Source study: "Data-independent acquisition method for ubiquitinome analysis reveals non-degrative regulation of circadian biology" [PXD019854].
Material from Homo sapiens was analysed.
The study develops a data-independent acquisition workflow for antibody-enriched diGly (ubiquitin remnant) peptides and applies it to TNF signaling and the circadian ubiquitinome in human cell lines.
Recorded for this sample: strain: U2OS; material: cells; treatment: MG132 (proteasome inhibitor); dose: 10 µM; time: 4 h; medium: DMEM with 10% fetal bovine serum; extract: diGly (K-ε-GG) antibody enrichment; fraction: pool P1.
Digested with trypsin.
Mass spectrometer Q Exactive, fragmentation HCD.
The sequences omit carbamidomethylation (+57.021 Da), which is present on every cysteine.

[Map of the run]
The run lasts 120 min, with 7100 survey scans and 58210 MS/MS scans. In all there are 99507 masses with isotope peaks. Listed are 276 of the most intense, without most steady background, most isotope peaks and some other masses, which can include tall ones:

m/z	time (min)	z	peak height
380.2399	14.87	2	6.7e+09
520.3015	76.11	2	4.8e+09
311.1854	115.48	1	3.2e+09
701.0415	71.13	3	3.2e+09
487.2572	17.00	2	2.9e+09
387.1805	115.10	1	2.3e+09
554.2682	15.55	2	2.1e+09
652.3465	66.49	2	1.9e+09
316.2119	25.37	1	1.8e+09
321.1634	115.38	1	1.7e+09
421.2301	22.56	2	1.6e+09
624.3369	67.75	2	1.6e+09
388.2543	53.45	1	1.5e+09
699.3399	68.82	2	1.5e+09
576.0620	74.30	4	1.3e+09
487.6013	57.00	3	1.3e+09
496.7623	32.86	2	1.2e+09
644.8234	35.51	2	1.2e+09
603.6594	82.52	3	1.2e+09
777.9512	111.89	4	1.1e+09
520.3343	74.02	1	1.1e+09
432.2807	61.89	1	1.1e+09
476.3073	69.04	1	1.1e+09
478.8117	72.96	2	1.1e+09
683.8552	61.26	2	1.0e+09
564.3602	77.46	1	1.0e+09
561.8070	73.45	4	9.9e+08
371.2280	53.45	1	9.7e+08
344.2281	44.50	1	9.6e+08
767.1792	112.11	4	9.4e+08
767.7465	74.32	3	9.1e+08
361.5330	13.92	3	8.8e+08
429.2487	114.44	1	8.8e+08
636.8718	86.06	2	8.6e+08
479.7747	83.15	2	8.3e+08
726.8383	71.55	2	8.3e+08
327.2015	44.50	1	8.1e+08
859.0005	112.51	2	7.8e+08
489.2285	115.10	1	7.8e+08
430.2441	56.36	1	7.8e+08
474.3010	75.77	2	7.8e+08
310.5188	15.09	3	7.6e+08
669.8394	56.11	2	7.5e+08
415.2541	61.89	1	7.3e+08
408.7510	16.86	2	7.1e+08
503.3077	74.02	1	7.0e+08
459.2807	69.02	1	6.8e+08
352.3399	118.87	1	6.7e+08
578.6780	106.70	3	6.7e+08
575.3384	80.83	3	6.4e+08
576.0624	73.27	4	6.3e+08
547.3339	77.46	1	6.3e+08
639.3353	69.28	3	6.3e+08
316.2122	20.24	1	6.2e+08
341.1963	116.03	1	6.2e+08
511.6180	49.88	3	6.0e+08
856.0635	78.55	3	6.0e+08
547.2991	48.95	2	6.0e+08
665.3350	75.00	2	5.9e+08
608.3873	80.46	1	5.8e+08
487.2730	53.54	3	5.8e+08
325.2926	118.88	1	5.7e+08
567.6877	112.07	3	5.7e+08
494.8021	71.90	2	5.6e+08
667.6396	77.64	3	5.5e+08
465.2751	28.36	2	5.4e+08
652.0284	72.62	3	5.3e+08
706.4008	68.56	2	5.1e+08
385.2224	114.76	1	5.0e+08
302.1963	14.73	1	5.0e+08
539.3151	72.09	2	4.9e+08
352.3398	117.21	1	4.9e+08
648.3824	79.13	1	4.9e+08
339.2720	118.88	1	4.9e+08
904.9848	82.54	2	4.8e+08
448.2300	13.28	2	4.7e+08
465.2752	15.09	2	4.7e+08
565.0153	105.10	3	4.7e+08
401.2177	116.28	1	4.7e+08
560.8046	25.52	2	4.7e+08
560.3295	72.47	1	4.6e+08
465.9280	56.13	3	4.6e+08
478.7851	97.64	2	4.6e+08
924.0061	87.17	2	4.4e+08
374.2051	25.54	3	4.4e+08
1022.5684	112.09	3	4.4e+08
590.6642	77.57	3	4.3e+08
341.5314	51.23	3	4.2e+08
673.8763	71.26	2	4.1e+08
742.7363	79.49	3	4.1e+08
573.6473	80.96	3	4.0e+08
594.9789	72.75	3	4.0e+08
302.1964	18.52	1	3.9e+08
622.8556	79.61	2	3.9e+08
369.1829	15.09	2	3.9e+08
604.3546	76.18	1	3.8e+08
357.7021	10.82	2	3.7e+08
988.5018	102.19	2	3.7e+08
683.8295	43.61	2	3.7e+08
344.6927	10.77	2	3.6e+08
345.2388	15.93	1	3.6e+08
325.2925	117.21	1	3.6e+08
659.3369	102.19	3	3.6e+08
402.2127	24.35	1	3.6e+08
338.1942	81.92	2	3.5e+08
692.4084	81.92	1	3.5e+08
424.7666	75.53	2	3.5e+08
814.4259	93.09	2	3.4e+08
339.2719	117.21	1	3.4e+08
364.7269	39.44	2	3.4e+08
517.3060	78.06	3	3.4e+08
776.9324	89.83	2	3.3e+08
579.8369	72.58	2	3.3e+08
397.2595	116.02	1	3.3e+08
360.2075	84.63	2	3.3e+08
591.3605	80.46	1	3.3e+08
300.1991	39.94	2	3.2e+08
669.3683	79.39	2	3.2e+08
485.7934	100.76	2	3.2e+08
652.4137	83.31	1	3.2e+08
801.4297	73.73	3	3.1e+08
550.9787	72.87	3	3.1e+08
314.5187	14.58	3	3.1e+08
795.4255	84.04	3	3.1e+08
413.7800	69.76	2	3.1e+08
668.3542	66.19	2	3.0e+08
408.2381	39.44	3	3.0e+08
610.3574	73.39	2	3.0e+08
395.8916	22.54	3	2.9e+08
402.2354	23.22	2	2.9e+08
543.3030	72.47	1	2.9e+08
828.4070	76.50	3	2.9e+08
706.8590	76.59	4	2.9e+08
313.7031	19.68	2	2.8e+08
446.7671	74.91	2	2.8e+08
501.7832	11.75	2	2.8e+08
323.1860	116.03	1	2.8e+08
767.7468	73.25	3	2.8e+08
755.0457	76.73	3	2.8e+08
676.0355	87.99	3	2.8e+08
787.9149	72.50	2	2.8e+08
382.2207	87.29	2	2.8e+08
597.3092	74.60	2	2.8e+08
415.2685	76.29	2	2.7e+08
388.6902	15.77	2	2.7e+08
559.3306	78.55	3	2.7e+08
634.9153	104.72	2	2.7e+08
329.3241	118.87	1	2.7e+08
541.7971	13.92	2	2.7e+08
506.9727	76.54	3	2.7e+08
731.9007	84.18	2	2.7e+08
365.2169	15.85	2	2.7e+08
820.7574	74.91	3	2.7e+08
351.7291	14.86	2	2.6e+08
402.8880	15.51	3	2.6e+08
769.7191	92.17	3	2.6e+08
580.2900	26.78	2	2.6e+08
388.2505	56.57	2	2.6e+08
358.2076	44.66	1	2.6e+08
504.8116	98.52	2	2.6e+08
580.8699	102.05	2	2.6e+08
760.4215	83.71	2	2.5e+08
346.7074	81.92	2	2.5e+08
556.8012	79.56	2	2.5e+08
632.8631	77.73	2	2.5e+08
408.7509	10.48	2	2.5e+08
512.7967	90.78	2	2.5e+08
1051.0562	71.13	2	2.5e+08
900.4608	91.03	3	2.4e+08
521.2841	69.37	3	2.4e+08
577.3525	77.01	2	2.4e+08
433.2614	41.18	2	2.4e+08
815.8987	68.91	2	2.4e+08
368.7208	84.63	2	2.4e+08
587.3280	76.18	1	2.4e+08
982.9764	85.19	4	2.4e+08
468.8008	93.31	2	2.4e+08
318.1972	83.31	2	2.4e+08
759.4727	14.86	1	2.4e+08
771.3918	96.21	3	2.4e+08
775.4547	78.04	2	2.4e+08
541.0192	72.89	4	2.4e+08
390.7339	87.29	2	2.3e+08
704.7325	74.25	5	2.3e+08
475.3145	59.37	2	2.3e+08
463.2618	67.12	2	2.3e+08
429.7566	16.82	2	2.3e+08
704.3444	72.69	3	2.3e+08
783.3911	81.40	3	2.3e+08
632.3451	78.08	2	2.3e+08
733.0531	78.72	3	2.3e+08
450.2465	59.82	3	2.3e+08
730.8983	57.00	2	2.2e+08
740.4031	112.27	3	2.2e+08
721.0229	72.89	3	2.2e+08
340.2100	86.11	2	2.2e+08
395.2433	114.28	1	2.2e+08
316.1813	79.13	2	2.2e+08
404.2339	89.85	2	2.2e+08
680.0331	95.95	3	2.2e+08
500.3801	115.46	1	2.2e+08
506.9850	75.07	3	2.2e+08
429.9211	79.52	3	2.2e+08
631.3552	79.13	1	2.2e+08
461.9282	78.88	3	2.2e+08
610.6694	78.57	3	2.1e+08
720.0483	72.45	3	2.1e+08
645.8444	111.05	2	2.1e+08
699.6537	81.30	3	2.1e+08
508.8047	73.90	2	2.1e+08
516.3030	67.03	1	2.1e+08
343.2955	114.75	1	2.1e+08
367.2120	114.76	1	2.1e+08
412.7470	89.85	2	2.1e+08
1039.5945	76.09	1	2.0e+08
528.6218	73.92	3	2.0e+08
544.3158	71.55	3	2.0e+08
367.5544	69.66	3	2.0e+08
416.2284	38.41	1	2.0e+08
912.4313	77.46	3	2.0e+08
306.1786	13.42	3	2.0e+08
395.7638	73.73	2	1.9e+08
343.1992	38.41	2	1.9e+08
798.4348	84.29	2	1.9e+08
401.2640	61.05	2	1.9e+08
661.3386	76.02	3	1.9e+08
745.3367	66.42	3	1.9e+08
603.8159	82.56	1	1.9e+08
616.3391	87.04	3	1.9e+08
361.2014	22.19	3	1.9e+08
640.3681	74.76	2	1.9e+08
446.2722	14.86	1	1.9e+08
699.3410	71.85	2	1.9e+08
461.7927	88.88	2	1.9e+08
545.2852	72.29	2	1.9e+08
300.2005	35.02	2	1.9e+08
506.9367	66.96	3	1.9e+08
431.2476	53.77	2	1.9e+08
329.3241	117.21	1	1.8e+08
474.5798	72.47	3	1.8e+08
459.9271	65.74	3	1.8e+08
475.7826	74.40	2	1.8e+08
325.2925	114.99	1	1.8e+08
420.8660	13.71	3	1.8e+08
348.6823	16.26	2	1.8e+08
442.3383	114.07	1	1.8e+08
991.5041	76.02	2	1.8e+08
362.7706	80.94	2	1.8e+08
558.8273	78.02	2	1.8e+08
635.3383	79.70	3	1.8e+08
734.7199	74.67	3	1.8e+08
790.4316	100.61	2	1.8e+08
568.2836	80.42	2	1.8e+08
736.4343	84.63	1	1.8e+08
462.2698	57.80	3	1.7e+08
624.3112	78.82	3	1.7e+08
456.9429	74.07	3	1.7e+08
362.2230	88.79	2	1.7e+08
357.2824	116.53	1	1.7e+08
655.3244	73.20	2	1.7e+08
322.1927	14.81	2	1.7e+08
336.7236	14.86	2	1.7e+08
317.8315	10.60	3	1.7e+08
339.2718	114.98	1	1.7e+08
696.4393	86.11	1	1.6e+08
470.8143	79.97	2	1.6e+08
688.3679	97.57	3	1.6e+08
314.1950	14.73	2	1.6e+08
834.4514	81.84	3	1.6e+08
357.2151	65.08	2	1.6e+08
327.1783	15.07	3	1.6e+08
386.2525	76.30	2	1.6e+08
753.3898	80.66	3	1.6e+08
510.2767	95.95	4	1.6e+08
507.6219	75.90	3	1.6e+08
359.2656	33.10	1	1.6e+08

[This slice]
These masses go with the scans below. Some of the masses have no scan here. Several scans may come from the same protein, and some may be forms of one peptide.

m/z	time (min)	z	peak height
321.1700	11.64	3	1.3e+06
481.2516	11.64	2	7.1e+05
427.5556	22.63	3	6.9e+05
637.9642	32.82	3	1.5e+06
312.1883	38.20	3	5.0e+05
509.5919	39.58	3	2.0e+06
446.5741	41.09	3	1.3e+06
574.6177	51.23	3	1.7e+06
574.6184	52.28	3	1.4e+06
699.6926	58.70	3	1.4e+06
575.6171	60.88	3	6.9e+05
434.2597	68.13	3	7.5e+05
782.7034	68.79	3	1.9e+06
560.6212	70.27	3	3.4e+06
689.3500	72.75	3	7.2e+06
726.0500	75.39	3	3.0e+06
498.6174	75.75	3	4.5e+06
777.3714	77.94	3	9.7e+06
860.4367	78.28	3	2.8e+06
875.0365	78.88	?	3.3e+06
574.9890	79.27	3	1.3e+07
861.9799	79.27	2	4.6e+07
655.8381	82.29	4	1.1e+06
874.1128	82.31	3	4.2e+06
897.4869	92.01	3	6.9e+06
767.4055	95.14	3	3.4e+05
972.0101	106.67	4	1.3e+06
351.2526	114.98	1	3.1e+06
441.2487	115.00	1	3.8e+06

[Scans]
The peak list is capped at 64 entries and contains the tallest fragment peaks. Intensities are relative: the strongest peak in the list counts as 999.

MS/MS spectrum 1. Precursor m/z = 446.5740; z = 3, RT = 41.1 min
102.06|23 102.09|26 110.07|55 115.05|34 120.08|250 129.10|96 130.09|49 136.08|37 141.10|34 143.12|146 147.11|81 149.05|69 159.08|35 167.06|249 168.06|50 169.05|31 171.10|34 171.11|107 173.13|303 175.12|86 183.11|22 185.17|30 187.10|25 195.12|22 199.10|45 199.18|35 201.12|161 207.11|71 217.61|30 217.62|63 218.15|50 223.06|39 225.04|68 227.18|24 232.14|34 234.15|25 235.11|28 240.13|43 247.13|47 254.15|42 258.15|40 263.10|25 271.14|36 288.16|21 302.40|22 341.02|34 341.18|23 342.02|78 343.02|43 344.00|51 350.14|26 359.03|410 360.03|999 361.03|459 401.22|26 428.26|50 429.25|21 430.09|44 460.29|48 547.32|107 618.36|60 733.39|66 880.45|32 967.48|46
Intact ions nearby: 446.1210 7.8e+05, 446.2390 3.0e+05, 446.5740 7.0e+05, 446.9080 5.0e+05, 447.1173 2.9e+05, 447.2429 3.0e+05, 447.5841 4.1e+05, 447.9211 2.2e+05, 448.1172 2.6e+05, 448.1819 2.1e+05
Assignment: VASISFDASK[GG]AK (confident)
Source protein: Transmembrane protein 131 (TMEM131, Q92545)
Labelled peaks: imm(F) 120.08, y1-H2O+ 129.10, y1-NH3+ 130.09, a2+ 143.12, y1+ 147.11, b2+ 171.11, y2-NH3+ 201.12, y2+ 218.15, b3-H2O+ 240.13, b3+ 258.15, internal-SIS 288.16, internal-SFD 350.14, internal-ASK[GG] 401.22, y3+ 460.29, y4+ 547.32, y5+ 618.36, y6+ 733.39, y7+ 880.45, y8+ 967.48

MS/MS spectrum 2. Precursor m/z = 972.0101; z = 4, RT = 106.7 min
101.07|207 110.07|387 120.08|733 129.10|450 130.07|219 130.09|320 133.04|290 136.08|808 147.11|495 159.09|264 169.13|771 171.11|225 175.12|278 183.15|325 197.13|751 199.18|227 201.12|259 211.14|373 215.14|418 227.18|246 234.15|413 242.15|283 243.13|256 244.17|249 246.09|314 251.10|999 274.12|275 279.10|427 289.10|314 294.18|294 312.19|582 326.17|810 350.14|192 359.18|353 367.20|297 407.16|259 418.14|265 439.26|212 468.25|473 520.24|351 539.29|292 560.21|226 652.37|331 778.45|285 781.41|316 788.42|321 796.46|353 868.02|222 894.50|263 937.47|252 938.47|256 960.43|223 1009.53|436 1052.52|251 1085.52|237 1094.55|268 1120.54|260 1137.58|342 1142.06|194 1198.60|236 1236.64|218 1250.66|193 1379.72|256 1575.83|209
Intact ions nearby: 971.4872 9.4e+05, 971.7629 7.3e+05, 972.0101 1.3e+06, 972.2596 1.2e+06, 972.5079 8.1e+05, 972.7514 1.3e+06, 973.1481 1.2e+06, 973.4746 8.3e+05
Assignment: CQEAAWTLLEPELK[GG]TIPLTPVEIQDLELATGYK at M+1 (confident)
Source protein: Interleukin-27 receptor subunit alpha (IL27RA, Q6UWB1)
Labelled peaks: imm(Q) 101.07, y1-H2O+ 129.10, y1-NH3+ 130.09, a1+ 133.04, imm(Y) 136.08, y1+ 147.11, imm(W) 159.09, b2+ 289.10, internal-TIP-H2O 294.18, internal-TIP 312.19, internal-PVE 326.17, internal-AWT 359.18, y3+ 367.20, b3+ 418.14, internal-PVEI 439.26, y4+ 468.25, y5+ 539.29, b5+ 560.21, y6+ 652.37, y7+ 781.41, y14++ 788.42, internal-PELK[GG]TI 796.46, y8+ 894.50, b8+ 960.43, y9+ 1009.53, y10+ 1137.58, y11+ 1250.66, y12+ 1379.72, y14+ 1575.83

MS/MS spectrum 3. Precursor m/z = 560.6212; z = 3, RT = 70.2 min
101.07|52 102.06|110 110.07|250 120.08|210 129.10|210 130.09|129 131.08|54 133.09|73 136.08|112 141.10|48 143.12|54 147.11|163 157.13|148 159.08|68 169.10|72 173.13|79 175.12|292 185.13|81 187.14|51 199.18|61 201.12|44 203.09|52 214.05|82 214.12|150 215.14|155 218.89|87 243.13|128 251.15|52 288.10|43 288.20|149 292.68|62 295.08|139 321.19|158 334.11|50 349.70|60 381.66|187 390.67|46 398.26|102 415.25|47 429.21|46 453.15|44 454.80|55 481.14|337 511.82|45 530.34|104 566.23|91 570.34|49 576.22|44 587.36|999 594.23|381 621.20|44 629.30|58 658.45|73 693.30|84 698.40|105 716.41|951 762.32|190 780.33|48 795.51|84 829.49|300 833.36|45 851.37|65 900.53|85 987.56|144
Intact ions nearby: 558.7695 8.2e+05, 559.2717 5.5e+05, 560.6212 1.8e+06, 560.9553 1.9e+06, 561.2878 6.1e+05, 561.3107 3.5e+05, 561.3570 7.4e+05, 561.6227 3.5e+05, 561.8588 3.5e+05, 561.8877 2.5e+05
Assignment: M[Oxidation]M[Oxidation]GEIVSALEGK[GG]IR (confident)
Source protein: Cyclin-F (CCNF, P41002)
Labelled peaks: imm(E) 102.06, internal-SA-CO 131.08, internal-AL-CO 157.13, internal-SA 159.08, y1+ 175.12, internal-AL 185.13, internal-EI-CO 215.14, internal-EI 243.13, b3-CH4SO+ 288.10, y2+ 288.20, b2+ 295.08, internal-M[Oxidation]GE 334.11, y5-H2O++ 349.70, y6++ 415.25, internal-EGK[GG] 429.21, a4+ 453.15, b4+ 481.14, y3+ 530.34, a5+ 566.23, y4-NH3+ 570.34, b5-H2O+ 576.22, y4+ 587.36, b5+ 594.23, b6-CH4SO+ 629.30, b6+ 693.30, y5-H2O+ 698.40, y5+ 716.41, b7-H2O+ 762.32, b7+ 780.33, y6+ 829.49, b8-H2O+ 833.36, b8+ 851.37, y7+ 900.53, y8+ 987.56

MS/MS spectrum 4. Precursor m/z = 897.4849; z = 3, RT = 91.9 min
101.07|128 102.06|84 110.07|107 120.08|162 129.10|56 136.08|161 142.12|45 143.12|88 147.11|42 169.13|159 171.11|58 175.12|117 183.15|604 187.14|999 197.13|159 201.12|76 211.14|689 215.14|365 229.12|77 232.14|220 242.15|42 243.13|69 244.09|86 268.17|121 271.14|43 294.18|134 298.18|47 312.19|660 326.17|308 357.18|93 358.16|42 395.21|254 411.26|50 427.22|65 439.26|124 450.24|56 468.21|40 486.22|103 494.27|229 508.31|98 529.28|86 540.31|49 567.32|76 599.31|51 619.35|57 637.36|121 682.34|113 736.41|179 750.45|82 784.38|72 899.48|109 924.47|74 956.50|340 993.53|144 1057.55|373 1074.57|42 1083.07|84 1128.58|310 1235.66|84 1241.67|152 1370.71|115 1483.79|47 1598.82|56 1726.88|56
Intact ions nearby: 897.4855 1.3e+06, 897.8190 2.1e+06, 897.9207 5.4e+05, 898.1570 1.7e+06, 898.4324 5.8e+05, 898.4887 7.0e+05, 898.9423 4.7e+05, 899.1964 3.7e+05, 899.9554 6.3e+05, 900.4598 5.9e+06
Assignment: TIPLTPVEIQDLELATGYK[GG]VYGR (confident)
Source protein: Interleukin-27 receptor subunit alpha (IL27RA, Q6UWB1)
Labelled peaks: imm(Q) 101.07, imm(E) 102.06, imm(Y) 136.08, y1+ 175.12, internal-IP-CO 183.15, a2+ 187.14, b2-H2O+ 197.13, internal-VE-CO 201.12, internal-IP 211.14, b2+ 215.14, internal-VE 229.12, y2+ 232.14, internal-IQ 242.15, internal-EI 243.13, internal-QD 244.09, b3-H2O+ 294.18, internal-TPV 298.18, b3+ 312.19, internal-PVE 326.17, internal-IQD 357.18, internal-DLE 358.16, y3+ 395.21, internal-LTPV 411.26, internal-TPVE 427.22, internal-PVEI 439.26, y6++ 450.24, internal-EIQD 486.22, y4+ 494.27, b5-H2O+ 508.31, y8++ 529.28, internal-PVEIQ 567.32, internal-PLTPVE 637.36, internal-PVEIQD 682.34, y5+ 736.41, y6+ 899.48, y7+ 956.50, y8+ 1057.55, y18-NH3++ 1074.57, y18++ 1083.07, y9+ 1128.58, y10+ 1241.67, y11+ 1370.71, y12+ 1483.79, y13+ 1598.82, y14+ 1726.88

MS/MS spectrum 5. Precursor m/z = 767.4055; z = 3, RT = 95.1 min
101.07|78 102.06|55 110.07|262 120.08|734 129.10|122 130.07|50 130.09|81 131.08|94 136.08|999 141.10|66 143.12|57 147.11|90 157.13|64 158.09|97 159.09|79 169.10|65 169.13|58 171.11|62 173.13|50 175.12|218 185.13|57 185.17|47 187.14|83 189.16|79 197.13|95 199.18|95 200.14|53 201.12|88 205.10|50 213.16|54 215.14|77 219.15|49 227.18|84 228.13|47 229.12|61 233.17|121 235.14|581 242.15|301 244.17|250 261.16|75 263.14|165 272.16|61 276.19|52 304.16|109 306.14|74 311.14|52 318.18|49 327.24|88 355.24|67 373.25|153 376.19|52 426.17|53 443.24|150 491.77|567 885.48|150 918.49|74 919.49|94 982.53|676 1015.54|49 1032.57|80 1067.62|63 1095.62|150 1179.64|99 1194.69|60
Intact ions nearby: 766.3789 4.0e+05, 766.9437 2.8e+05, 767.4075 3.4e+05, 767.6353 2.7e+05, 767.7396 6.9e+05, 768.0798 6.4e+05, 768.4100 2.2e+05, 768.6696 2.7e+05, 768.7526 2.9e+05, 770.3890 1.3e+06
Assignment: VYTGFLDYFVLPPK[GG]IEER (probable)
Source protein: Transmembrane protein 131 (TMEM131, Q92545)
Labelled peaks: imm(E) 102.06, imm(F) 120.08, imm(Y) 136.08, y1-NH3+ 158.09, y1+ 175.12, internal-VL-CO 185.17, internal-LD-CO 201.12, internal-GF 205.10, internal-VL 213.16, internal-LD 229.12, internal-FL-CO 233.17, a2+ 235.14, internal-FL 261.16, b2+ 263.14, y2+ 304.16, internal-TGF 306.14, internal-YF 311.14, internal-GFL 318.18, internal-FLD 376.19, internal-DYF 426.17, y6++ 443.24, y7++ 491.77, y6+ 885.48, y7+ 982.53, y8+ 1095.62, y9+ 1194.69

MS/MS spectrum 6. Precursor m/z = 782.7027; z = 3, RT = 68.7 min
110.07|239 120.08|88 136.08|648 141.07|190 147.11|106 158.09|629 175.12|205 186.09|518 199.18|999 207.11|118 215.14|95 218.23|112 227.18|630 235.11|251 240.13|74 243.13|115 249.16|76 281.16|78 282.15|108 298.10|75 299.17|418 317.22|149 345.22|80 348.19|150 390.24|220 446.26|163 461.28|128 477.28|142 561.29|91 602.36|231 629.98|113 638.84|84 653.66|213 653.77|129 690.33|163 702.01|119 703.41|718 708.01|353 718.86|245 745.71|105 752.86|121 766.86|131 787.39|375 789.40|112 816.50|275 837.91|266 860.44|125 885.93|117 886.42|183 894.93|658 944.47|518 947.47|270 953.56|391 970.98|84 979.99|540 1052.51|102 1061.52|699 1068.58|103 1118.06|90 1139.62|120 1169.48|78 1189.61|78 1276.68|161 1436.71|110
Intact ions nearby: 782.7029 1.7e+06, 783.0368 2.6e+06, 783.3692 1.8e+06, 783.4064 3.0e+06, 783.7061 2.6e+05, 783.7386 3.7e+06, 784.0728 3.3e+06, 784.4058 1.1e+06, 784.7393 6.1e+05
Assignment: NALESYAFNM[Oxidation]K[GG]SAVEDEGLK (confident)
Source protein: Heat shock 70 kDa protein 1A (HSPA1A, P0DMV8)
Labelled peaks: imm(F) 120.08, imm(Y) 136.08, y1+ 147.11, a2+ 158.09, b2+ 186.09, b3-H2O+ 281.16, b3-NH3+ 282.15, b3+ 299.17, y3+ 317.22, y4+ 446.26, y5+ 561.29, y6+ 690.33, y7+ 789.40, y8+ 860.44, y9+ 947.47, y10+ 1189.61
Likely co-fragmented peptide: LLYAVNTHCHADHITGSGLLR (3+), giving y1+ 175.12, b2+ 227.18, b3+ 390.24, b4+ 461.28, y6+ 602.36, y7+ 703.41, y8+ 816.50, y9+ 953.56, y10+ 1068.58, y11+ 1139.62, y12+ 1276.68, y13+ 1436.71

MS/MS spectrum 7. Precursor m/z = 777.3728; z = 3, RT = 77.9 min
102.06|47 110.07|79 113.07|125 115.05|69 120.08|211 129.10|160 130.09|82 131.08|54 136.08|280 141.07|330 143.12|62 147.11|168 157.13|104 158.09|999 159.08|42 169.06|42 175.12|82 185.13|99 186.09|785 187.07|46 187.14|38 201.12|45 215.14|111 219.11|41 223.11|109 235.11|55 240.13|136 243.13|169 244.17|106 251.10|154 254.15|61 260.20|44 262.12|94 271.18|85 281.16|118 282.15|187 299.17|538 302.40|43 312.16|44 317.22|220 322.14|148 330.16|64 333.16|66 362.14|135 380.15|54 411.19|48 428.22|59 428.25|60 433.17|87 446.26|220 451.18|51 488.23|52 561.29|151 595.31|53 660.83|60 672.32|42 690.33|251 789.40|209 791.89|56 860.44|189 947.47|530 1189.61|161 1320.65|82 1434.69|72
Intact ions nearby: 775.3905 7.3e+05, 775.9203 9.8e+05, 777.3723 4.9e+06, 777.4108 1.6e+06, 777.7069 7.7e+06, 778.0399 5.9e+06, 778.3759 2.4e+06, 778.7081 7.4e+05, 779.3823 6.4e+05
Compared with scan 6, this peptide measures about 15.99 Da lighter. Recurring here: that scan's y3+, y4+, y5+, y6+, y7+, y8+, y9+ and y10+.
Assignment: NALESYAFNMK[GG]SAVEDEGLK (confident)
Source protein: Heat shock 70 kDa protein 1A (HSPA1A, P0DMV8)
Labelled peaks: imm(E) 102.06, imm(F) 120.08, y1-H2O+ 129.10, y1-NH3+ 130.09, internal-SA-CO 131.08, imm(Y) 136.08, internal-SA-H2O 141.07, y1+ 147.11, internal-AL-CO 157.13, a2+ 158.09, internal-SA 159.08, b2-NH3+ 169.06, internal-AL 185.13, b2+ 186.09, internal-EG 187.07, internal-LE-CO 215.14, internal-AF 219.11, internal-SY-CO 223.11, internal-YA 235.11, internal-LE 243.13, internal-SY 251.10, y2+ 260.20, internal-FN 262.12, a3+ 271.18, b3-H2O+ 281.16, b3-NH3+ 282.15, b3+ 299.17, y3+ 317.22, internal-SYA 322.14, internal-AFN 333.16, internal-ESY-H2O 362.14, internal-ESY 380.15, b4-NH3+ 411.19, b4+ 428.22, y4-H2O+ 428.25, y4+ 446.26, internal-ESYA 451.18, internal-NMK[GG] 488.23, y5+ 561.29, y10++ 595.31, y11++ 660.83, y6-H2O+ 672.32, y6+ 690.33, y7+ 789.40, y8+ 860.44, y9+ 947.47, y10+ 1189.61, y11+ 1320.65, y12+ 1434.69

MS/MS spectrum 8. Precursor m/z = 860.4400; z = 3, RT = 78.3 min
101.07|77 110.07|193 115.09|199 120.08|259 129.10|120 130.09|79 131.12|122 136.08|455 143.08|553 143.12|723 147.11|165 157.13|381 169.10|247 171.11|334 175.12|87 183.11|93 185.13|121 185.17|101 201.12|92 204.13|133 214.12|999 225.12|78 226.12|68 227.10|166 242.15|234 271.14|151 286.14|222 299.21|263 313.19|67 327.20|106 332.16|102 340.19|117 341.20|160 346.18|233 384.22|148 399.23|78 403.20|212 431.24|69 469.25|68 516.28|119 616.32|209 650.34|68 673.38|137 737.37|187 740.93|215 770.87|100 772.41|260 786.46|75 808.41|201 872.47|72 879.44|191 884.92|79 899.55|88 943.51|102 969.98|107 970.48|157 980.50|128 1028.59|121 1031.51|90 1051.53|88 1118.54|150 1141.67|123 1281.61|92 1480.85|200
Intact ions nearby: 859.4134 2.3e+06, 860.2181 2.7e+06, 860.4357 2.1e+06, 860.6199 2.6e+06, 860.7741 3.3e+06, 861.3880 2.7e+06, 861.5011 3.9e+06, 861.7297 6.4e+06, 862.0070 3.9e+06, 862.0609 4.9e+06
Assignment: AK[GG]AAAIGIDLGTTYSCVGVFQHGK at M+1 (confident)
Source protein: Heat shock 70 kDa protein 1A (HSPA1A, P0DMV8)
Labelled peaks: imm(Q) 101.07, imm(H) 110.07, imm(F) 120.08, y1-H2O+ 129.10, y1-NH3+ 130.09, imm(Y) 136.08, y1+ 147.11, y2+ 204.13, internal-AAA 214.12, internal-AIG 242.15, internal-GID 286.14, internal-AAIG 313.19, internal-AAAI 327.20, y3+ 341.20, internal-IGID 399.23, y4+ 469.25, y5+ 616.32, y14++ 770.87, y7+ 772.41, y16++ 884.92, y18++ 969.98, y18++ M+1 970.48, y9+ 1031.51, y10+ 1118.54, y11+ 1281.61

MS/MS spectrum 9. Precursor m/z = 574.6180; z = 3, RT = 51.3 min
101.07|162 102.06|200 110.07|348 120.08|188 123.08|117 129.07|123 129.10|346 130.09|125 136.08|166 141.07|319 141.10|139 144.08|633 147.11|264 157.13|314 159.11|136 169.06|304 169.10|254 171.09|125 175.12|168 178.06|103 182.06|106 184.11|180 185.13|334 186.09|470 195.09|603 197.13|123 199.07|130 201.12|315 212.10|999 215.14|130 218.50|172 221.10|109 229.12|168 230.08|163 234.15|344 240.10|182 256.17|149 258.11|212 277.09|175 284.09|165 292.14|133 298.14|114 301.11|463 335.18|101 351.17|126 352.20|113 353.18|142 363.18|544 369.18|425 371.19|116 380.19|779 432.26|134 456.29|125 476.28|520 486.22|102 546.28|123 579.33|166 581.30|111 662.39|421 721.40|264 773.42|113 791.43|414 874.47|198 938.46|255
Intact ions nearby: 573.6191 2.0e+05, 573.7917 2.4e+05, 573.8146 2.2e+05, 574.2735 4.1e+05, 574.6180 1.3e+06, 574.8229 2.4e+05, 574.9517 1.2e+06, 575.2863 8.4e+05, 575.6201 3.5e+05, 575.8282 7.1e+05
Assignment: ANDLEQIM[Oxidation]ESVK[GG]SK (confident)
Source protein: Centrosomal protein of 70 kDa (CEP70, Q8NHQ1)
Labelled peaks: imm(Q) 101.07, imm(E) 102.06, y1-H2O+ 129.10, y1-NH3+ 130.09, y1+ 147.11, b2-NH3+ 169.06, b2+ 186.09, y2+ 234.15, b3-NH3+ 284.09, b3+ 301.11, internal-LEQ-H2O 353.18, internal-LEQ 371.19, y3+ 476.28, internal-DLEQ 486.22, y9-H2O++ 581.30, y5+ 662.39, y6-H2O+ 773.42, y6+ 791.43, y7-CH4SO+ 874.47, y7+ 938.46

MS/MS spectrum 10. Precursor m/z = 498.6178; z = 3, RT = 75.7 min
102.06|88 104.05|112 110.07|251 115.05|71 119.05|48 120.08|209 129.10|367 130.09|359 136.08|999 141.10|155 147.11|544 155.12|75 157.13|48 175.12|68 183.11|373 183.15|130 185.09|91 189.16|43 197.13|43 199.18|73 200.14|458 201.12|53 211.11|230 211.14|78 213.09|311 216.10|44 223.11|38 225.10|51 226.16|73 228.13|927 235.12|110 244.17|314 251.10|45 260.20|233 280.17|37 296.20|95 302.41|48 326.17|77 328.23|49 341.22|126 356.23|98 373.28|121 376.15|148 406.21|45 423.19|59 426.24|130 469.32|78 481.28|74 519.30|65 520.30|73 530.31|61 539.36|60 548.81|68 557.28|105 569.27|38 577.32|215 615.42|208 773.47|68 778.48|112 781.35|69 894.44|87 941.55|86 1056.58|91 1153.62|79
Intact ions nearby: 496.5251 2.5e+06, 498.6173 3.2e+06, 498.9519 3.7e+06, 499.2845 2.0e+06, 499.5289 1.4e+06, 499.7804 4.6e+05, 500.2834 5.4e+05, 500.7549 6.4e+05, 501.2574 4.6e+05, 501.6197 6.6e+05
Assignment: LNLPDYYK[GG]IIK (confident)
Source protein: Bromodomain-containing protein 4 (BRD4, O60885)
Labelled peaks: y1-H2O+ 129.10, y1-NH3+ 130.09, imm(Y) 136.08, y1+ 147.11, internal-LP-CO 183.15, internal-PD-CO 185.09, a2+ 200.14, b2-NH3+ 211.11, internal-LP 211.14, internal-PD 213.09, b2+ 228.13, y2+ 260.20, internal-LPD 326.17, internal-K[GG]I-CO 328.23, b3+ 341.22, internal-K[GG]I 356.23, y3+ 373.28, internal-PDY 376.15, internal-YK[GG] 406.21, internal-K[GG]II 469.32, internal-YK[GG]I 519.30, internal-YYK[GG] 569.27, y8++ 577.32, y4+ 615.42, y5+ 778.48, internal-PDYYK[GG] 781.35, internal-PDYYK[GG]I 894.44, y6+ 941.55, y7+ 1056.58, y8+ 1153.62

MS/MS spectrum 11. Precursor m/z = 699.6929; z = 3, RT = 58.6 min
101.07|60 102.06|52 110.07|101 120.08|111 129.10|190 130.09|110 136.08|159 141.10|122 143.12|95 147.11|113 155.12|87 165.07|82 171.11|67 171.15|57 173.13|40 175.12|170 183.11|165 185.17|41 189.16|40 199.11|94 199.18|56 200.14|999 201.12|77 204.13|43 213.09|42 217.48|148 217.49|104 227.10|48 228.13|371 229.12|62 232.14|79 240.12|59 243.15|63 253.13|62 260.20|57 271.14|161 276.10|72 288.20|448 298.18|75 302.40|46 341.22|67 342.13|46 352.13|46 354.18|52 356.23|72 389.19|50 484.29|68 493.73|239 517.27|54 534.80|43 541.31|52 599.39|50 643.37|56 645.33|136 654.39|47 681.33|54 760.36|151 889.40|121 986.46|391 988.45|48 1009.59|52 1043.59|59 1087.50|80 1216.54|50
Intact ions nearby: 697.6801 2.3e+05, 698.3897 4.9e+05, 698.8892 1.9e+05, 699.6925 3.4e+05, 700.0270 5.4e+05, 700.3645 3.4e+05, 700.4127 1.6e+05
Assignment: NILK[GG]QGIETPEDQNDLR (confident)
Source protein: Splicing factor 1 (SF1, Q15637)
Labelled peaks: imm(Q) 101.07, imm(E) 102.06, internal-GI-CO 143.12, internal-GI 171.11, y1+ 175.12, internal-TP 199.11, a2+ 200.14, internal-DL-CO 201.12, internal-PE 227.10, b2+ 228.13, internal-DL 229.12, y2+ 288.20, b3+ 341.22, internal-PED 342.13, internal-LK[GG] 356.23, internal-LK[GG]Q 484.29, y8++ 493.73, y4+ 517.27, internal-LK[GG]QG 541.31, y5+ 645.33, y6+ 760.36, y7+ 889.40, y8+ 986.46, y9+ 1087.50, y10+ 1216.54

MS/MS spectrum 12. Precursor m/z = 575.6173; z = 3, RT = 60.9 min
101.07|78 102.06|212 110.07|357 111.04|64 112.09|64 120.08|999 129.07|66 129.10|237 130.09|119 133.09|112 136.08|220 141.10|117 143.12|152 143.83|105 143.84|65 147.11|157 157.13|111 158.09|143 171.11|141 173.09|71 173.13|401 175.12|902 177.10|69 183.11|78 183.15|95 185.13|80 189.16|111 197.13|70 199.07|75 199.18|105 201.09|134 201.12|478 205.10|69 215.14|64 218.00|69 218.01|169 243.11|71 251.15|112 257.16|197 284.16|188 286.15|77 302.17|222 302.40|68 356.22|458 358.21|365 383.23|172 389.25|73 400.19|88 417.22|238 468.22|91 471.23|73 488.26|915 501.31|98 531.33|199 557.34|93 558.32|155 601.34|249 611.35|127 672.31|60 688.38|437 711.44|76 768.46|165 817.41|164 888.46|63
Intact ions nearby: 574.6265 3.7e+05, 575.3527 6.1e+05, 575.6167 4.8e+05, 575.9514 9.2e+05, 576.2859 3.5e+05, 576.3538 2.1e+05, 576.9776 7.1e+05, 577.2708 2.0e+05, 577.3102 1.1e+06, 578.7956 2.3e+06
Assignment: EGGK[GG]FGFAESIANQR (confident)
Source protein: Exosome complex component RRP45 (EXOSC9, Q06265)
Labelled peaks: imm(Q) 101.07, a1+ 102.06, imm(R-NH3) 112.09, imm(F) 120.08, y1-NH3+ 158.09, y1+ 175.12, y2-NH3+ 286.15, y3-NH3+ 400.19, y3+ 417.22, b4-H2O+ 468.22, y4-NH3+ 471.23, y4+ 488.26, y5+ 601.34, b6-H2O+ 672.31, y6+ 688.38, y7+ 817.41, y8+ 888.46

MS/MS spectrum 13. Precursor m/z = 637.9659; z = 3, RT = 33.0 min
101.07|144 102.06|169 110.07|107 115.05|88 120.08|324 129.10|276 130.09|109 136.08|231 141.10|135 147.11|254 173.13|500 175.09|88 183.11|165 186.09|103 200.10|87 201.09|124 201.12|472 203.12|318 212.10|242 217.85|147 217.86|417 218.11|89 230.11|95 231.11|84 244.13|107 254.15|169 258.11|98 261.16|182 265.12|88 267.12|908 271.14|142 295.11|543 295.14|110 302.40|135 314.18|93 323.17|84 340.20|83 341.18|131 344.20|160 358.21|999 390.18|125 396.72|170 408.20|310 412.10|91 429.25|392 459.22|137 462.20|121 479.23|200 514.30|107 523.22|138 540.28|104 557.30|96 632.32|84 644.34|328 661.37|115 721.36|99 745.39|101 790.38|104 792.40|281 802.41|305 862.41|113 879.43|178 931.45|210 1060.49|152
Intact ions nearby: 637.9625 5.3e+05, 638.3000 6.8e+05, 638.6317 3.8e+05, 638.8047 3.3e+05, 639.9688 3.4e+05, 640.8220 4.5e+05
Assignment: M[Oxidation]FLDSK[GG]EEGTSQAPNK (confident)
Source protein: Zinc transporter ZIP13 (SLC39A13, Q96H72)
Labelled peaks: imm(Q) 101.07, imm(E) 102.06, imm(F) 120.08, y1-H2O+ 129.10, y1-NH3+ 130.09, y1+ 147.11, internal-QA 200.10, internal-PN 212.10, b2-CH4SO+ 231.11, y2-NH3+ 244.13, y2+ 261.16, a2+ 267.12, b2+ 295.11, y3-H2O+ 340.20, y3-NH3+ 341.18, b3-CH4SO+ 344.20, y3+ 358.21, b3+ 408.20, y4+ 429.25, b4-CH4SO+ 459.22, b4+ 523.22, y5-NH3+ 540.28, y5+ 557.30, y6+ 644.34, y7+ 745.39, y8+ 802.41, y9+ 931.45, y10+ 1060.49

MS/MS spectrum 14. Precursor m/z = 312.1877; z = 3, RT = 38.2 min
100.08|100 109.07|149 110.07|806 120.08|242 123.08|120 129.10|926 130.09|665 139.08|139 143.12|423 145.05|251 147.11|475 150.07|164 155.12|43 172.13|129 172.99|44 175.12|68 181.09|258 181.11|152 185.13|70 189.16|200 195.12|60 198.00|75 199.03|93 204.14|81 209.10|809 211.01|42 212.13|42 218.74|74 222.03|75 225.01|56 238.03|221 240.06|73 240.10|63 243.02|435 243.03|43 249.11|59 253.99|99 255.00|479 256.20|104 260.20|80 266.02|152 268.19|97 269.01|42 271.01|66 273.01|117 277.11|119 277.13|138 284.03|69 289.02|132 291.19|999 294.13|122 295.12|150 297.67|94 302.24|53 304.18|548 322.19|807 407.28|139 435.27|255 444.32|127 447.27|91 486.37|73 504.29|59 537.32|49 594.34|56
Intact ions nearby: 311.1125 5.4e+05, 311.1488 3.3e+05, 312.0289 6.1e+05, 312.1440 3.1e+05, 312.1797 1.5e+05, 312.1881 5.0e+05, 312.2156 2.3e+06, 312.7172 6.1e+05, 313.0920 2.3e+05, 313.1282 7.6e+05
Assignment: unassigned

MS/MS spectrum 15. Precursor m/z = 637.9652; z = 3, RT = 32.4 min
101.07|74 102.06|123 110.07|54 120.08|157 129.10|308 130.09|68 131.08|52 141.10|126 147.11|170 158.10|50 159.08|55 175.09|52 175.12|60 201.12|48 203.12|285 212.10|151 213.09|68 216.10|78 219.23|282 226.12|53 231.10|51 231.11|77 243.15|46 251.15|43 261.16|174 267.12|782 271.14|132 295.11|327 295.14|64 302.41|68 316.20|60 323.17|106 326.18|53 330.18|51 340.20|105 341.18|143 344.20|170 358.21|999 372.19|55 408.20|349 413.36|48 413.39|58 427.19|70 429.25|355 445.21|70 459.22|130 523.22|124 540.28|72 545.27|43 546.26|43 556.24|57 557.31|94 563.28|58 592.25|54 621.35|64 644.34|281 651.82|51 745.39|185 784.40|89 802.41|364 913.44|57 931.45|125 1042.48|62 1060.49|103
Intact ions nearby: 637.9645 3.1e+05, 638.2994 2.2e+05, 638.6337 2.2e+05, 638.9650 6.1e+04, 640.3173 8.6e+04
The same precursor as scan 13. Recurring here: that scan's y3+, y4+, y5+, y6+, y7+, y8+, y9+ and y10+.
Assignment: M[Oxidation]FLDSK[GG]EEGTSQAPNK (confident)
Source protein: Zinc transporter ZIP13 (SLC39A13, Q96H72)
Labelled peaks: imm(Q) 101.07, imm(E) 102.06, imm(F) 120.08, y1-H2O+ 129.10, y1-NH3+ 130.09, y2++ 131.08, y1+ 147.11, internal-GT 159.08, internal-PN 212.10, internal-SQ 216.10, b2-CH4SO+ 231.11, y2-H2O+ 243.15, y2+ 261.16, a2+ 267.12, b2+ 295.11, internal-SK[GG] 330.18, y3-H2O+ 340.20, y3-NH3+ 341.18, b3-CH4SO+ 344.20, y3+ 358.21, internal-K[GG]E 372.19, b3+ 408.20, internal-DSK[GG]-H2O 427.19, y4+ 429.25, internal-DSK[GG] 445.21, b4-CH4SO+ 459.22, b4+ 523.22, y5-NH3+ 540.28, b5-CH4SO+ 546.26, y5+ 557.31, b5-H2O+ 592.25, y6+ 644.34, y11++ 651.82, y7+ 745.39, y8-H2O+ 784.40, y8+ 802.41, y9-H2O+ 913.44, y9+ 931.45, y10-H2O+ 1042.48, y10+ 1060.49

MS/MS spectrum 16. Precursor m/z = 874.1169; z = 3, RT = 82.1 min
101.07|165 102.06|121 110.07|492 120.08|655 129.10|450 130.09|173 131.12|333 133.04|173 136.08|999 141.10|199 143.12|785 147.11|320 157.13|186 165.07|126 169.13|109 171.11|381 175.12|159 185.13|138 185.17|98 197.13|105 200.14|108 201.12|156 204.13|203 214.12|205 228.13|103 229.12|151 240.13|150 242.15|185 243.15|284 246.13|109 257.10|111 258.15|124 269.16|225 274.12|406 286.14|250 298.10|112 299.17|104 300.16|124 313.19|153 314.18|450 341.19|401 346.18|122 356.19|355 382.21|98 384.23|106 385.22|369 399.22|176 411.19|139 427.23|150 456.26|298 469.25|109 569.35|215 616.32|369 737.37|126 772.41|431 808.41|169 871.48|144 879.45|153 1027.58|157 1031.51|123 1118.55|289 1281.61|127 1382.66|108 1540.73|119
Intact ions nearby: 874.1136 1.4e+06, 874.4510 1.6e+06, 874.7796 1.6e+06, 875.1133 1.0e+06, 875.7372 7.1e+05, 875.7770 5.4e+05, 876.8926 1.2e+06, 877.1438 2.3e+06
Assignment: [Acetyl]-AK[GG]AAAIGIDLGTTYSCVGVFQHGK (confident)
Source protein: Heat shock 70 kDa protein 1A (HSPA1A, P0DMV8)
Labelled peaks: imm(Q) 101.07, imm(H) 110.07, imm(F) 120.08, y1-H2O+ 129.10, y1-NH3+ 130.09, imm(C(cam)) 133.04, imm(Y) 136.08, internal-IG-CO 143.12, y1+ 147.11, internal-AI-CO 157.13, internal-IG 171.11, internal-AI 185.13, internal-ID-CO 201.12, y2+ 204.13, b3++ 214.12, internal-ID 229.12, internal-AIG 242.15, internal-GID 286.14, y5-NH3++ 300.16, internal-AAIG 313.19, internal-K[GG]A 314.18, y3+ 341.19, b2+ 356.19, internal-K[GG]AA 385.22, internal-IGID 399.22, b3+ 427.23, internal-K[GG]AAA 456.26, y4+ 469.25, y5+ 616.32, y7+ 772.41, y8+ 871.48, y9+ 1031.51, y10+ 1118.55, y11+ 1281.61, y12+ 1382.66, y14+ 1540.73

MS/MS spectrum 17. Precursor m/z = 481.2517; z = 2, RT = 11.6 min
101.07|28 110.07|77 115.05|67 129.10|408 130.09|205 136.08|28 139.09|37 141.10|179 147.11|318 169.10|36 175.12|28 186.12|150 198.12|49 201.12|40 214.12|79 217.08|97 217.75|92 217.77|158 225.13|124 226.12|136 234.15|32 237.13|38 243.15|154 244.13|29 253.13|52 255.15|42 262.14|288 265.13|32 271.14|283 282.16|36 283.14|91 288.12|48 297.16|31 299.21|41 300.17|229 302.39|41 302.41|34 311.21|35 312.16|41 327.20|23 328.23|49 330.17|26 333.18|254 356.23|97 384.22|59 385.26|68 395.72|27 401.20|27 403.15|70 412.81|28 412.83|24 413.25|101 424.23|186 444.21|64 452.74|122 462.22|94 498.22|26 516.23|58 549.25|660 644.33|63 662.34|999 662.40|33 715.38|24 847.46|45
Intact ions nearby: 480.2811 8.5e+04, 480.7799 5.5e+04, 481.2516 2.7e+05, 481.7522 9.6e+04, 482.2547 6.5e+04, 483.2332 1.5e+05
Assignment: GK[GG]ISEADK (confident)
Source protein: Heat shock 70 kDa protein 1A (HSPA1A, P0DMV8)
Labelled peaks: y1-H2O+ 129.10, y1-NH3+ 130.09, y1+ 147.11, internal-IS 201.12, internal-SE 217.08, y2-H2O+ 244.13, y2+ 262.14, b2-H2O+ 282.16, b2-NH3+ 283.14, internal-SEA 288.12, b2+ 300.17, internal-ISE-H2O 312.16, internal-K[GG]I-CO 328.23, internal-ISE 330.17, y3+ 333.18, internal-K[GG]I 356.23, a3+ 385.26, internal-ISEA 401.20, internal-SEAD 403.15, b3+ 413.25, y4-H2O+ 444.21, y7++ 452.74, y4+ 462.22, y5+ 549.25, y6-H2O+ 644.33, y6+ 662.34

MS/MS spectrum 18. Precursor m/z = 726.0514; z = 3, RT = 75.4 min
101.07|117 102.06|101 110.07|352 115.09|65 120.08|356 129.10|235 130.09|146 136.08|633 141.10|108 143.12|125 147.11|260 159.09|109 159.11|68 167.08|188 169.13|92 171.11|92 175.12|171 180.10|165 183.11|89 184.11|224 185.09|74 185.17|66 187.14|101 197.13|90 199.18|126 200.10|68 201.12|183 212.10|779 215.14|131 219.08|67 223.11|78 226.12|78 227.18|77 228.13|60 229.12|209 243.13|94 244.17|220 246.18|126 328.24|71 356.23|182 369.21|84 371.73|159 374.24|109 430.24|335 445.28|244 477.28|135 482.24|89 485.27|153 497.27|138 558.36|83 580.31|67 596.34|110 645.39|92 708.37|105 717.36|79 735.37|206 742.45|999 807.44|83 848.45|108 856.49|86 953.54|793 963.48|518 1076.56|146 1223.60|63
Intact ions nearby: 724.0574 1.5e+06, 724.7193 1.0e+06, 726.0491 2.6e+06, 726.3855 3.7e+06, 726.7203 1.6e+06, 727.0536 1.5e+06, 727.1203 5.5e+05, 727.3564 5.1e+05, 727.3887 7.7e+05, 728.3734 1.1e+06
Assignment: K[GG]LESYLDLM[Oxidation]PNPSLAQVK (confident)
Source protein: HAUS augmin-like complex subunit 1 (HAUS1, Q96CS2)
Labelled peaks: imm(Q) 101.07, imm(E) 102.06, y1-H2O+ 129.10, y1-NH3+ 130.09, imm(Y) 136.08, y1+ 147.11, internal-PS-H2O 167.08, internal-SL-H2O 183.11, internal-PN-CO 184.11, internal-PS 185.09, internal-AQ 200.10, internal-SL 201.12, internal-PN 212.10, internal-LE-CO 215.14, internal-QV 228.13, internal-LD 229.12, internal-LE 243.13, y2+ 246.18, a2+ 328.24, b2+ 356.23, internal-PSLA 369.21, y7++ 371.73, y3+ 374.24, y4+ 445.28, y9++ 477.28, b7++ 482.24, b3+ 485.27, internal-PSLAQ 497.27, y5+ 558.36, internal-PNPSLA 580.31, internal-PSLAQV 596.34, y6+ 645.39, b5-H2O+ 717.36, b5+ 735.37, y7+ 742.45, b6+ 848.45, y8+ 856.49, y9+ 953.54, b7+ 963.48, b8+ 1076.56, b9+ 1223.60

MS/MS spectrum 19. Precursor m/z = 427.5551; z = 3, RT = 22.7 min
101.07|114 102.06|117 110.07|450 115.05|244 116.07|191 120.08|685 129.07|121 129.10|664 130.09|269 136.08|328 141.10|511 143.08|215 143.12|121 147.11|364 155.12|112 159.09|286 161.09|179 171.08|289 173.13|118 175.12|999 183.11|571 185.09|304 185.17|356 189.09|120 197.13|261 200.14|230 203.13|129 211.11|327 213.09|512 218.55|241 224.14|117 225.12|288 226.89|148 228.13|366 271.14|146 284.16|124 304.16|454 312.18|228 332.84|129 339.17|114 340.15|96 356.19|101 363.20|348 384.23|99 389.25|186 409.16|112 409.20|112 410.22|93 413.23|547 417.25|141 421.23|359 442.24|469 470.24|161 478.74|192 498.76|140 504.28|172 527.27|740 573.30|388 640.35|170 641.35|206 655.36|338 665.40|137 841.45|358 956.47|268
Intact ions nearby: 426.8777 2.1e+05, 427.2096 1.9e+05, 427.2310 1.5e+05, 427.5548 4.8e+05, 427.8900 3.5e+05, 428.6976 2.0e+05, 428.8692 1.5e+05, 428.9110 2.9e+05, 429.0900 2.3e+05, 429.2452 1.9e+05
Assignment: INPDWK[GG]THR (confident)
Source protein: Protein-L-histidine N-pros-methyltransferase (METTL9, Q9H1A3)
Labelled peaks: imm(H) 110.07, imm(W) 159.09, y1+ 175.12, a2+ 200.14, b2-NH3+ 211.11, b2+ 228.13, y2+ 312.18, y3+ 413.23, y5++ 421.23, y6++ 478.74, y7++ 527.27, y4+ 655.36, y5+ 841.45, y6+ 956.47

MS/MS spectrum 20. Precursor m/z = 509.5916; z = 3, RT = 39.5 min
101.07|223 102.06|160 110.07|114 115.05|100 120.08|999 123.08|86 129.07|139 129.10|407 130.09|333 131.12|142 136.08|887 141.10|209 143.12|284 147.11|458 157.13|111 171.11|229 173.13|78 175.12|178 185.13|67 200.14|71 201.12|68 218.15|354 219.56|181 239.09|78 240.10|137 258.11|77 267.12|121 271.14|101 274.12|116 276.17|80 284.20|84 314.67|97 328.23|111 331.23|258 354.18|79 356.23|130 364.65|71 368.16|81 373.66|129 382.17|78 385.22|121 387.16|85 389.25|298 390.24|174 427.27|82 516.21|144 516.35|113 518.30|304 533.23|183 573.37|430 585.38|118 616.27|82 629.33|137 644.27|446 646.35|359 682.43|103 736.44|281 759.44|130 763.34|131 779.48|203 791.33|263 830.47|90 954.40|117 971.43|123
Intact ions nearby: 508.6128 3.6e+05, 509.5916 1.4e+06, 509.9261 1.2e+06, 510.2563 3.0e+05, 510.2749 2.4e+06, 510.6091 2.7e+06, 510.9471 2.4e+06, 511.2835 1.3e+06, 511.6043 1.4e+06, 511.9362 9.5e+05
Assignment: DDREQFYK[GG]IAK (confident)
Source protein: Ubiquitin-conjugating enzyme E2 G2 (UBE2G2, P60604)
Labelled peaks: imm(Q) 101.07, imm(E) 102.06, imm(F) 120.08, y1-H2O+ 129.10, y1-NH3+ 130.09, imm(Y) 136.08, y1+ 147.11, internal-IA-CO 157.13, internal-IA 185.13, y2-H2O+ 200.14, y2-NH3+ 201.12, y2+ 218.15, internal-EQ-H2O 240.10, internal-EQ 258.11, internal-K[GG]I-CO 328.23, y3+ 331.23, internal-K[GG]I 356.23, b3+ 387.16, internal-K[GG]IA 427.27, b4+ 516.21, y4+ 573.37, a5+ 616.27, b5+ 644.27, y5+ 736.44, a6+ 763.34, b6+ 791.33, b7+ 954.40

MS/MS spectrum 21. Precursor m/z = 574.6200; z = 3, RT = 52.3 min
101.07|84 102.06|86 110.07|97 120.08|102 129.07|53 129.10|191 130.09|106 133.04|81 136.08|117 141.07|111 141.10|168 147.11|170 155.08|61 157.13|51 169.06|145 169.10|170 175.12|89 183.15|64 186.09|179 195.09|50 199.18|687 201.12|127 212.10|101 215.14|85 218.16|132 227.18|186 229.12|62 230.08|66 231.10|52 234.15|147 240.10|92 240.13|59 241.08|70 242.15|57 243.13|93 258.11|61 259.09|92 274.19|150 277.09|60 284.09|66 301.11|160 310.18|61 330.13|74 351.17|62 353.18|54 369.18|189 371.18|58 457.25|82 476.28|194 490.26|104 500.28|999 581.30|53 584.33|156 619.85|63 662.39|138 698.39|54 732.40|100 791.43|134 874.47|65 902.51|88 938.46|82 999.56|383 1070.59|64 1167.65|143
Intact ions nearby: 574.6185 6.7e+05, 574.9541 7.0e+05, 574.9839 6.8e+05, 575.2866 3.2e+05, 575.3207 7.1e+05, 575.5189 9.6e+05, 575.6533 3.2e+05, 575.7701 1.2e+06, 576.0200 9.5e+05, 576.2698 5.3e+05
Same precursor as scan 9. Recurring here: scan 9's b2+, b3+, y1+, y2+, y3+, y5+, y6+ and y7+.
Assignment: ANDLEQIM[Oxidation]ESVK[GG]SK (confident)
Source protein: Centrosomal protein of 70 kDa (CEP70, Q8NHQ1)
Labelled peaks: imm(Q) 101.07, imm(E) 102.06, y1-H2O+ 129.10, y1-NH3+ 130.09, y1+ 147.11, b2-NH3+ 169.06, b2+ 186.09, y2+ 234.15, b3-NH3+ 284.09, b3+ 301.11, y3+ 476.28, y9-H2O++ 581.30, y5+ 662.39, y6+ 791.43, y7-CH4SO+ 874.47, y7+ 938.46

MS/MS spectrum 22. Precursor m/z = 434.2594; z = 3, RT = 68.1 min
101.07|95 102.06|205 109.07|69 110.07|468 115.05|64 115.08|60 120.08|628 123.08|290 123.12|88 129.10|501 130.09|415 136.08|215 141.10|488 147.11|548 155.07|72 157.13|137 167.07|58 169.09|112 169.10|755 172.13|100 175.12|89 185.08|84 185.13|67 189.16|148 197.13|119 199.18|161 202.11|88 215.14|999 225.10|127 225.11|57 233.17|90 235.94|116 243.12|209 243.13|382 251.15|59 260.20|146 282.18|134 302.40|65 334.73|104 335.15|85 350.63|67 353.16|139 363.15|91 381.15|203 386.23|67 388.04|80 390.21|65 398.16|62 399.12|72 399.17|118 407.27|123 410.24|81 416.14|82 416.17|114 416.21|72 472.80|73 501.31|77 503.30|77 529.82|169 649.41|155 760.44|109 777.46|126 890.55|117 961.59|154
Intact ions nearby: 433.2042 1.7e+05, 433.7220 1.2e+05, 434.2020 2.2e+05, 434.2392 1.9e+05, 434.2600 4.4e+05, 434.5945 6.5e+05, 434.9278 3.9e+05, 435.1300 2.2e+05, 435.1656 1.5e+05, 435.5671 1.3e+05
Assignment: LEPAIQK[GG]FIK (confident)
Source protein: Syntaxin-17 (STX17, P56962)
Labelled peaks: imm(Q) 101.07, imm(E) 102.06, imm(F) 120.08, y1-H2O+ 129.10, y1-NH3+ 130.09, y1+ 147.11, a2+ 215.14, b2+ 243.13, y2+ 260.20, internal-PAI 282.18, y3+ 407.27, internal-PAIQ 410.24, internal-K[GG]FI 503.30, y8++ 529.82, y4+ 649.41, y5-NH3+ 760.44, y5+ 777.46, y6+ 890.55, y7+ 961.59

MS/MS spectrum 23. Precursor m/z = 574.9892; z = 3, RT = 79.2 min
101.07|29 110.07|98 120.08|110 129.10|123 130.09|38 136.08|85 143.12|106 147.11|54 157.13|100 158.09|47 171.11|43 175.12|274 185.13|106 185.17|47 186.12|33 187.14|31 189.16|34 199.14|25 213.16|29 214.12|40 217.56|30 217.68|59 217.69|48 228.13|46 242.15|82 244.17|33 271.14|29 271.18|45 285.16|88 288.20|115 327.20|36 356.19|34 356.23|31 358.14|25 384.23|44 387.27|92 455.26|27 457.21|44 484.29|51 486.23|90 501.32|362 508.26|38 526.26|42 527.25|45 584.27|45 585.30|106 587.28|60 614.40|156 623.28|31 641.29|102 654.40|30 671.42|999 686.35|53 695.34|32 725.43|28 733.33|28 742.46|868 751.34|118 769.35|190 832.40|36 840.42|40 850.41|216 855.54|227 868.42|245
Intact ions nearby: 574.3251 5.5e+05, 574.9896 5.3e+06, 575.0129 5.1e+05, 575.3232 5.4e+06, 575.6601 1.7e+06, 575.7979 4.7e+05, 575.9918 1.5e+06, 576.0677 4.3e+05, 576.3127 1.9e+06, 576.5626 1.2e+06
Assignment: [Gln->pyro-Glu]-QATK[GG]DAGVIAGLNVLR (confident)
Source protein: Heat shock 70 kDa protein 1A (HSPA1A, P0DMV8) (or a close relative)
Labelled peaks: imm(Q) 101.07, internal-GL-CO 143.12, internal-IA-CO 157.13, y1-NH3+ 158.09, internal-GL 171.11, y1+ 175.12, internal-IA 185.13, internal-VI-CO 185.17, internal-NV-CO 186.12, internal-VI 213.16, internal-NV 214.12, internal-LN 228.13, internal-IAG 242.15, y2-NH3+ 271.18, internal-GLN 285.16, y2+ 288.20, internal-LNV 327.20, internal-AGLN 356.19, internal-GLNV 384.23, y3+ 387.27, y4-NH3+ 484.29, internal-K[GG]DAG 486.23, y4+ 501.32, b4-H2O+ 508.26, b4+ 526.26, y5+ 614.40, b5-H2O+ 623.28, b5+ 641.29, y6-NH3+ 654.40, y6+ 671.42, y7-NH3+ 725.43, y7+ 742.46, b7-H2O+ 751.34, b7+ 769.35, a8+ 840.42, b8-H2O+ 850.41, y8+ 855.54, b8+ 868.42

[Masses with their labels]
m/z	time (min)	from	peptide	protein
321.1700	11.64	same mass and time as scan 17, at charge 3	GK[GG]ISEADK	HSPA1A
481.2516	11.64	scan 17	GK[GG]ISEADK	HSPA1A
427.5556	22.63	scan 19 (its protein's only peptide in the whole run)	INPDWK[GG]THR	METTL9 (rests on one peptide)
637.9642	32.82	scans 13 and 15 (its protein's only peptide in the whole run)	M[Oxidation]FLDSK[GG]EEGTSQAPNK	SLC39A13 (rests on one peptide)
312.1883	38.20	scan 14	unassigned	-
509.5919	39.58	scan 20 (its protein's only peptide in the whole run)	DDREQFYK[GG]IAK	UBE2G2 (rests on one peptide)
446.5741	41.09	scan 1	VASISFDASK[GG]AK	TMEM131
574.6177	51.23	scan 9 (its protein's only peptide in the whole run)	ANDLEQIM[Oxidation]ESVK[GG]SK	CEP70 (rests on one peptide)
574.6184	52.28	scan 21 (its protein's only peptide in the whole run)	ANDLEQIM[Oxidation]ESVK[GG]SK	CEP70 (rests on one peptide)
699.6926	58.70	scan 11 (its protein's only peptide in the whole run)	NILK[GG]QGIETPEDQNDLR	SF1 (rests on one peptide)
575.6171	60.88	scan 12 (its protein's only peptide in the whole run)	EGGK[GG]FGFAESIANQR	EXOSC9 (rests on one peptide)
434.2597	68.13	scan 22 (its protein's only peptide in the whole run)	LEPAIQK[GG]FIK	STX17 (rests on one peptide)
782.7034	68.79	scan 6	NALESYAFNM[Oxidation]K[GG]SAVEDEGLK	HSPA1A
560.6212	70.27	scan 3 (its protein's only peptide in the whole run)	M[Oxidation]M[Oxidation]GEIVSALEGK[GG]IR	CCNF (rests on one peptide)
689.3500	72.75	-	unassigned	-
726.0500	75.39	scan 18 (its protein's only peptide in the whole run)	K[GG]LESYLDLM[Oxidation]PNPSLAQVK	HAUS1 (rests on one peptide)
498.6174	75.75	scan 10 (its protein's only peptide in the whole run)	LNLPDYYK[GG]IIK	BRD4 (rests on one peptide)
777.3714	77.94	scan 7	NALESYAFNMK[GG]SAVEDEGLK	HSPA1A
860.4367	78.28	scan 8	AK[GG]AAAIGIDLGTTYSCVGVFQHGK at M+1	HSPA1A
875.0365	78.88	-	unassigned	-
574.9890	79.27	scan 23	[Gln->pyro-Glu]-QATK[GG]DAGVIAGLNVLR	HSPA1A (or a close relative)
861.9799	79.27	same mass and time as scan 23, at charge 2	[Gln->pyro-Glu]-QATK[GG]DAGVIAGLNVLR	HSPA1A (or a close relative)
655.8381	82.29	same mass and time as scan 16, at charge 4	[Acetyl]-AK[GG]AAAIGIDLGTTYSCVGVFQHGK	HSPA1A
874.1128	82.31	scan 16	[Acetyl]-AK[GG]AAAIGIDLGTTYSCVGVFQHGK	HSPA1A
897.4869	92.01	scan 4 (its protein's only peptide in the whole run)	TIPLTPVEIQDLELATGYK[GG]VYGR	IL27RA (rests on one peptide)
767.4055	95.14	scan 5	VYTGFLDYFVLPPK[GG]IEER	TMEM131
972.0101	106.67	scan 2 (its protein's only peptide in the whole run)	CQEAAWTLLEPELK[GG]TIPLTPVEIQDLELATGYK at M+1	IL27RA (rests on one peptide)
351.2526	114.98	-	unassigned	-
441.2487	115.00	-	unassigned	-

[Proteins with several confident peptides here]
- Scans 1 and 5: 2 peptides of Transmembrane protein 131 (TMEM131, Q92545). These scans cover residues 388-399 and 533-550 of its 1883 residues.
- Scans 2 and 4: 2 peptides of Interleukin-27 receptor subunit alpha (IL27RA, Q6UWB1). These scans cover residues 171-207 of its 636 residues.
- Scans 6, 7, 8, 16, 17 and 23: 4 peptides of Heat shock 70 kDa protein 1A (HSPA1A, P0DMV8). These scans cover residues 2-25, 156-171 and 540-567 of its 641 residues. 1 of the peptides could also come from a close relative.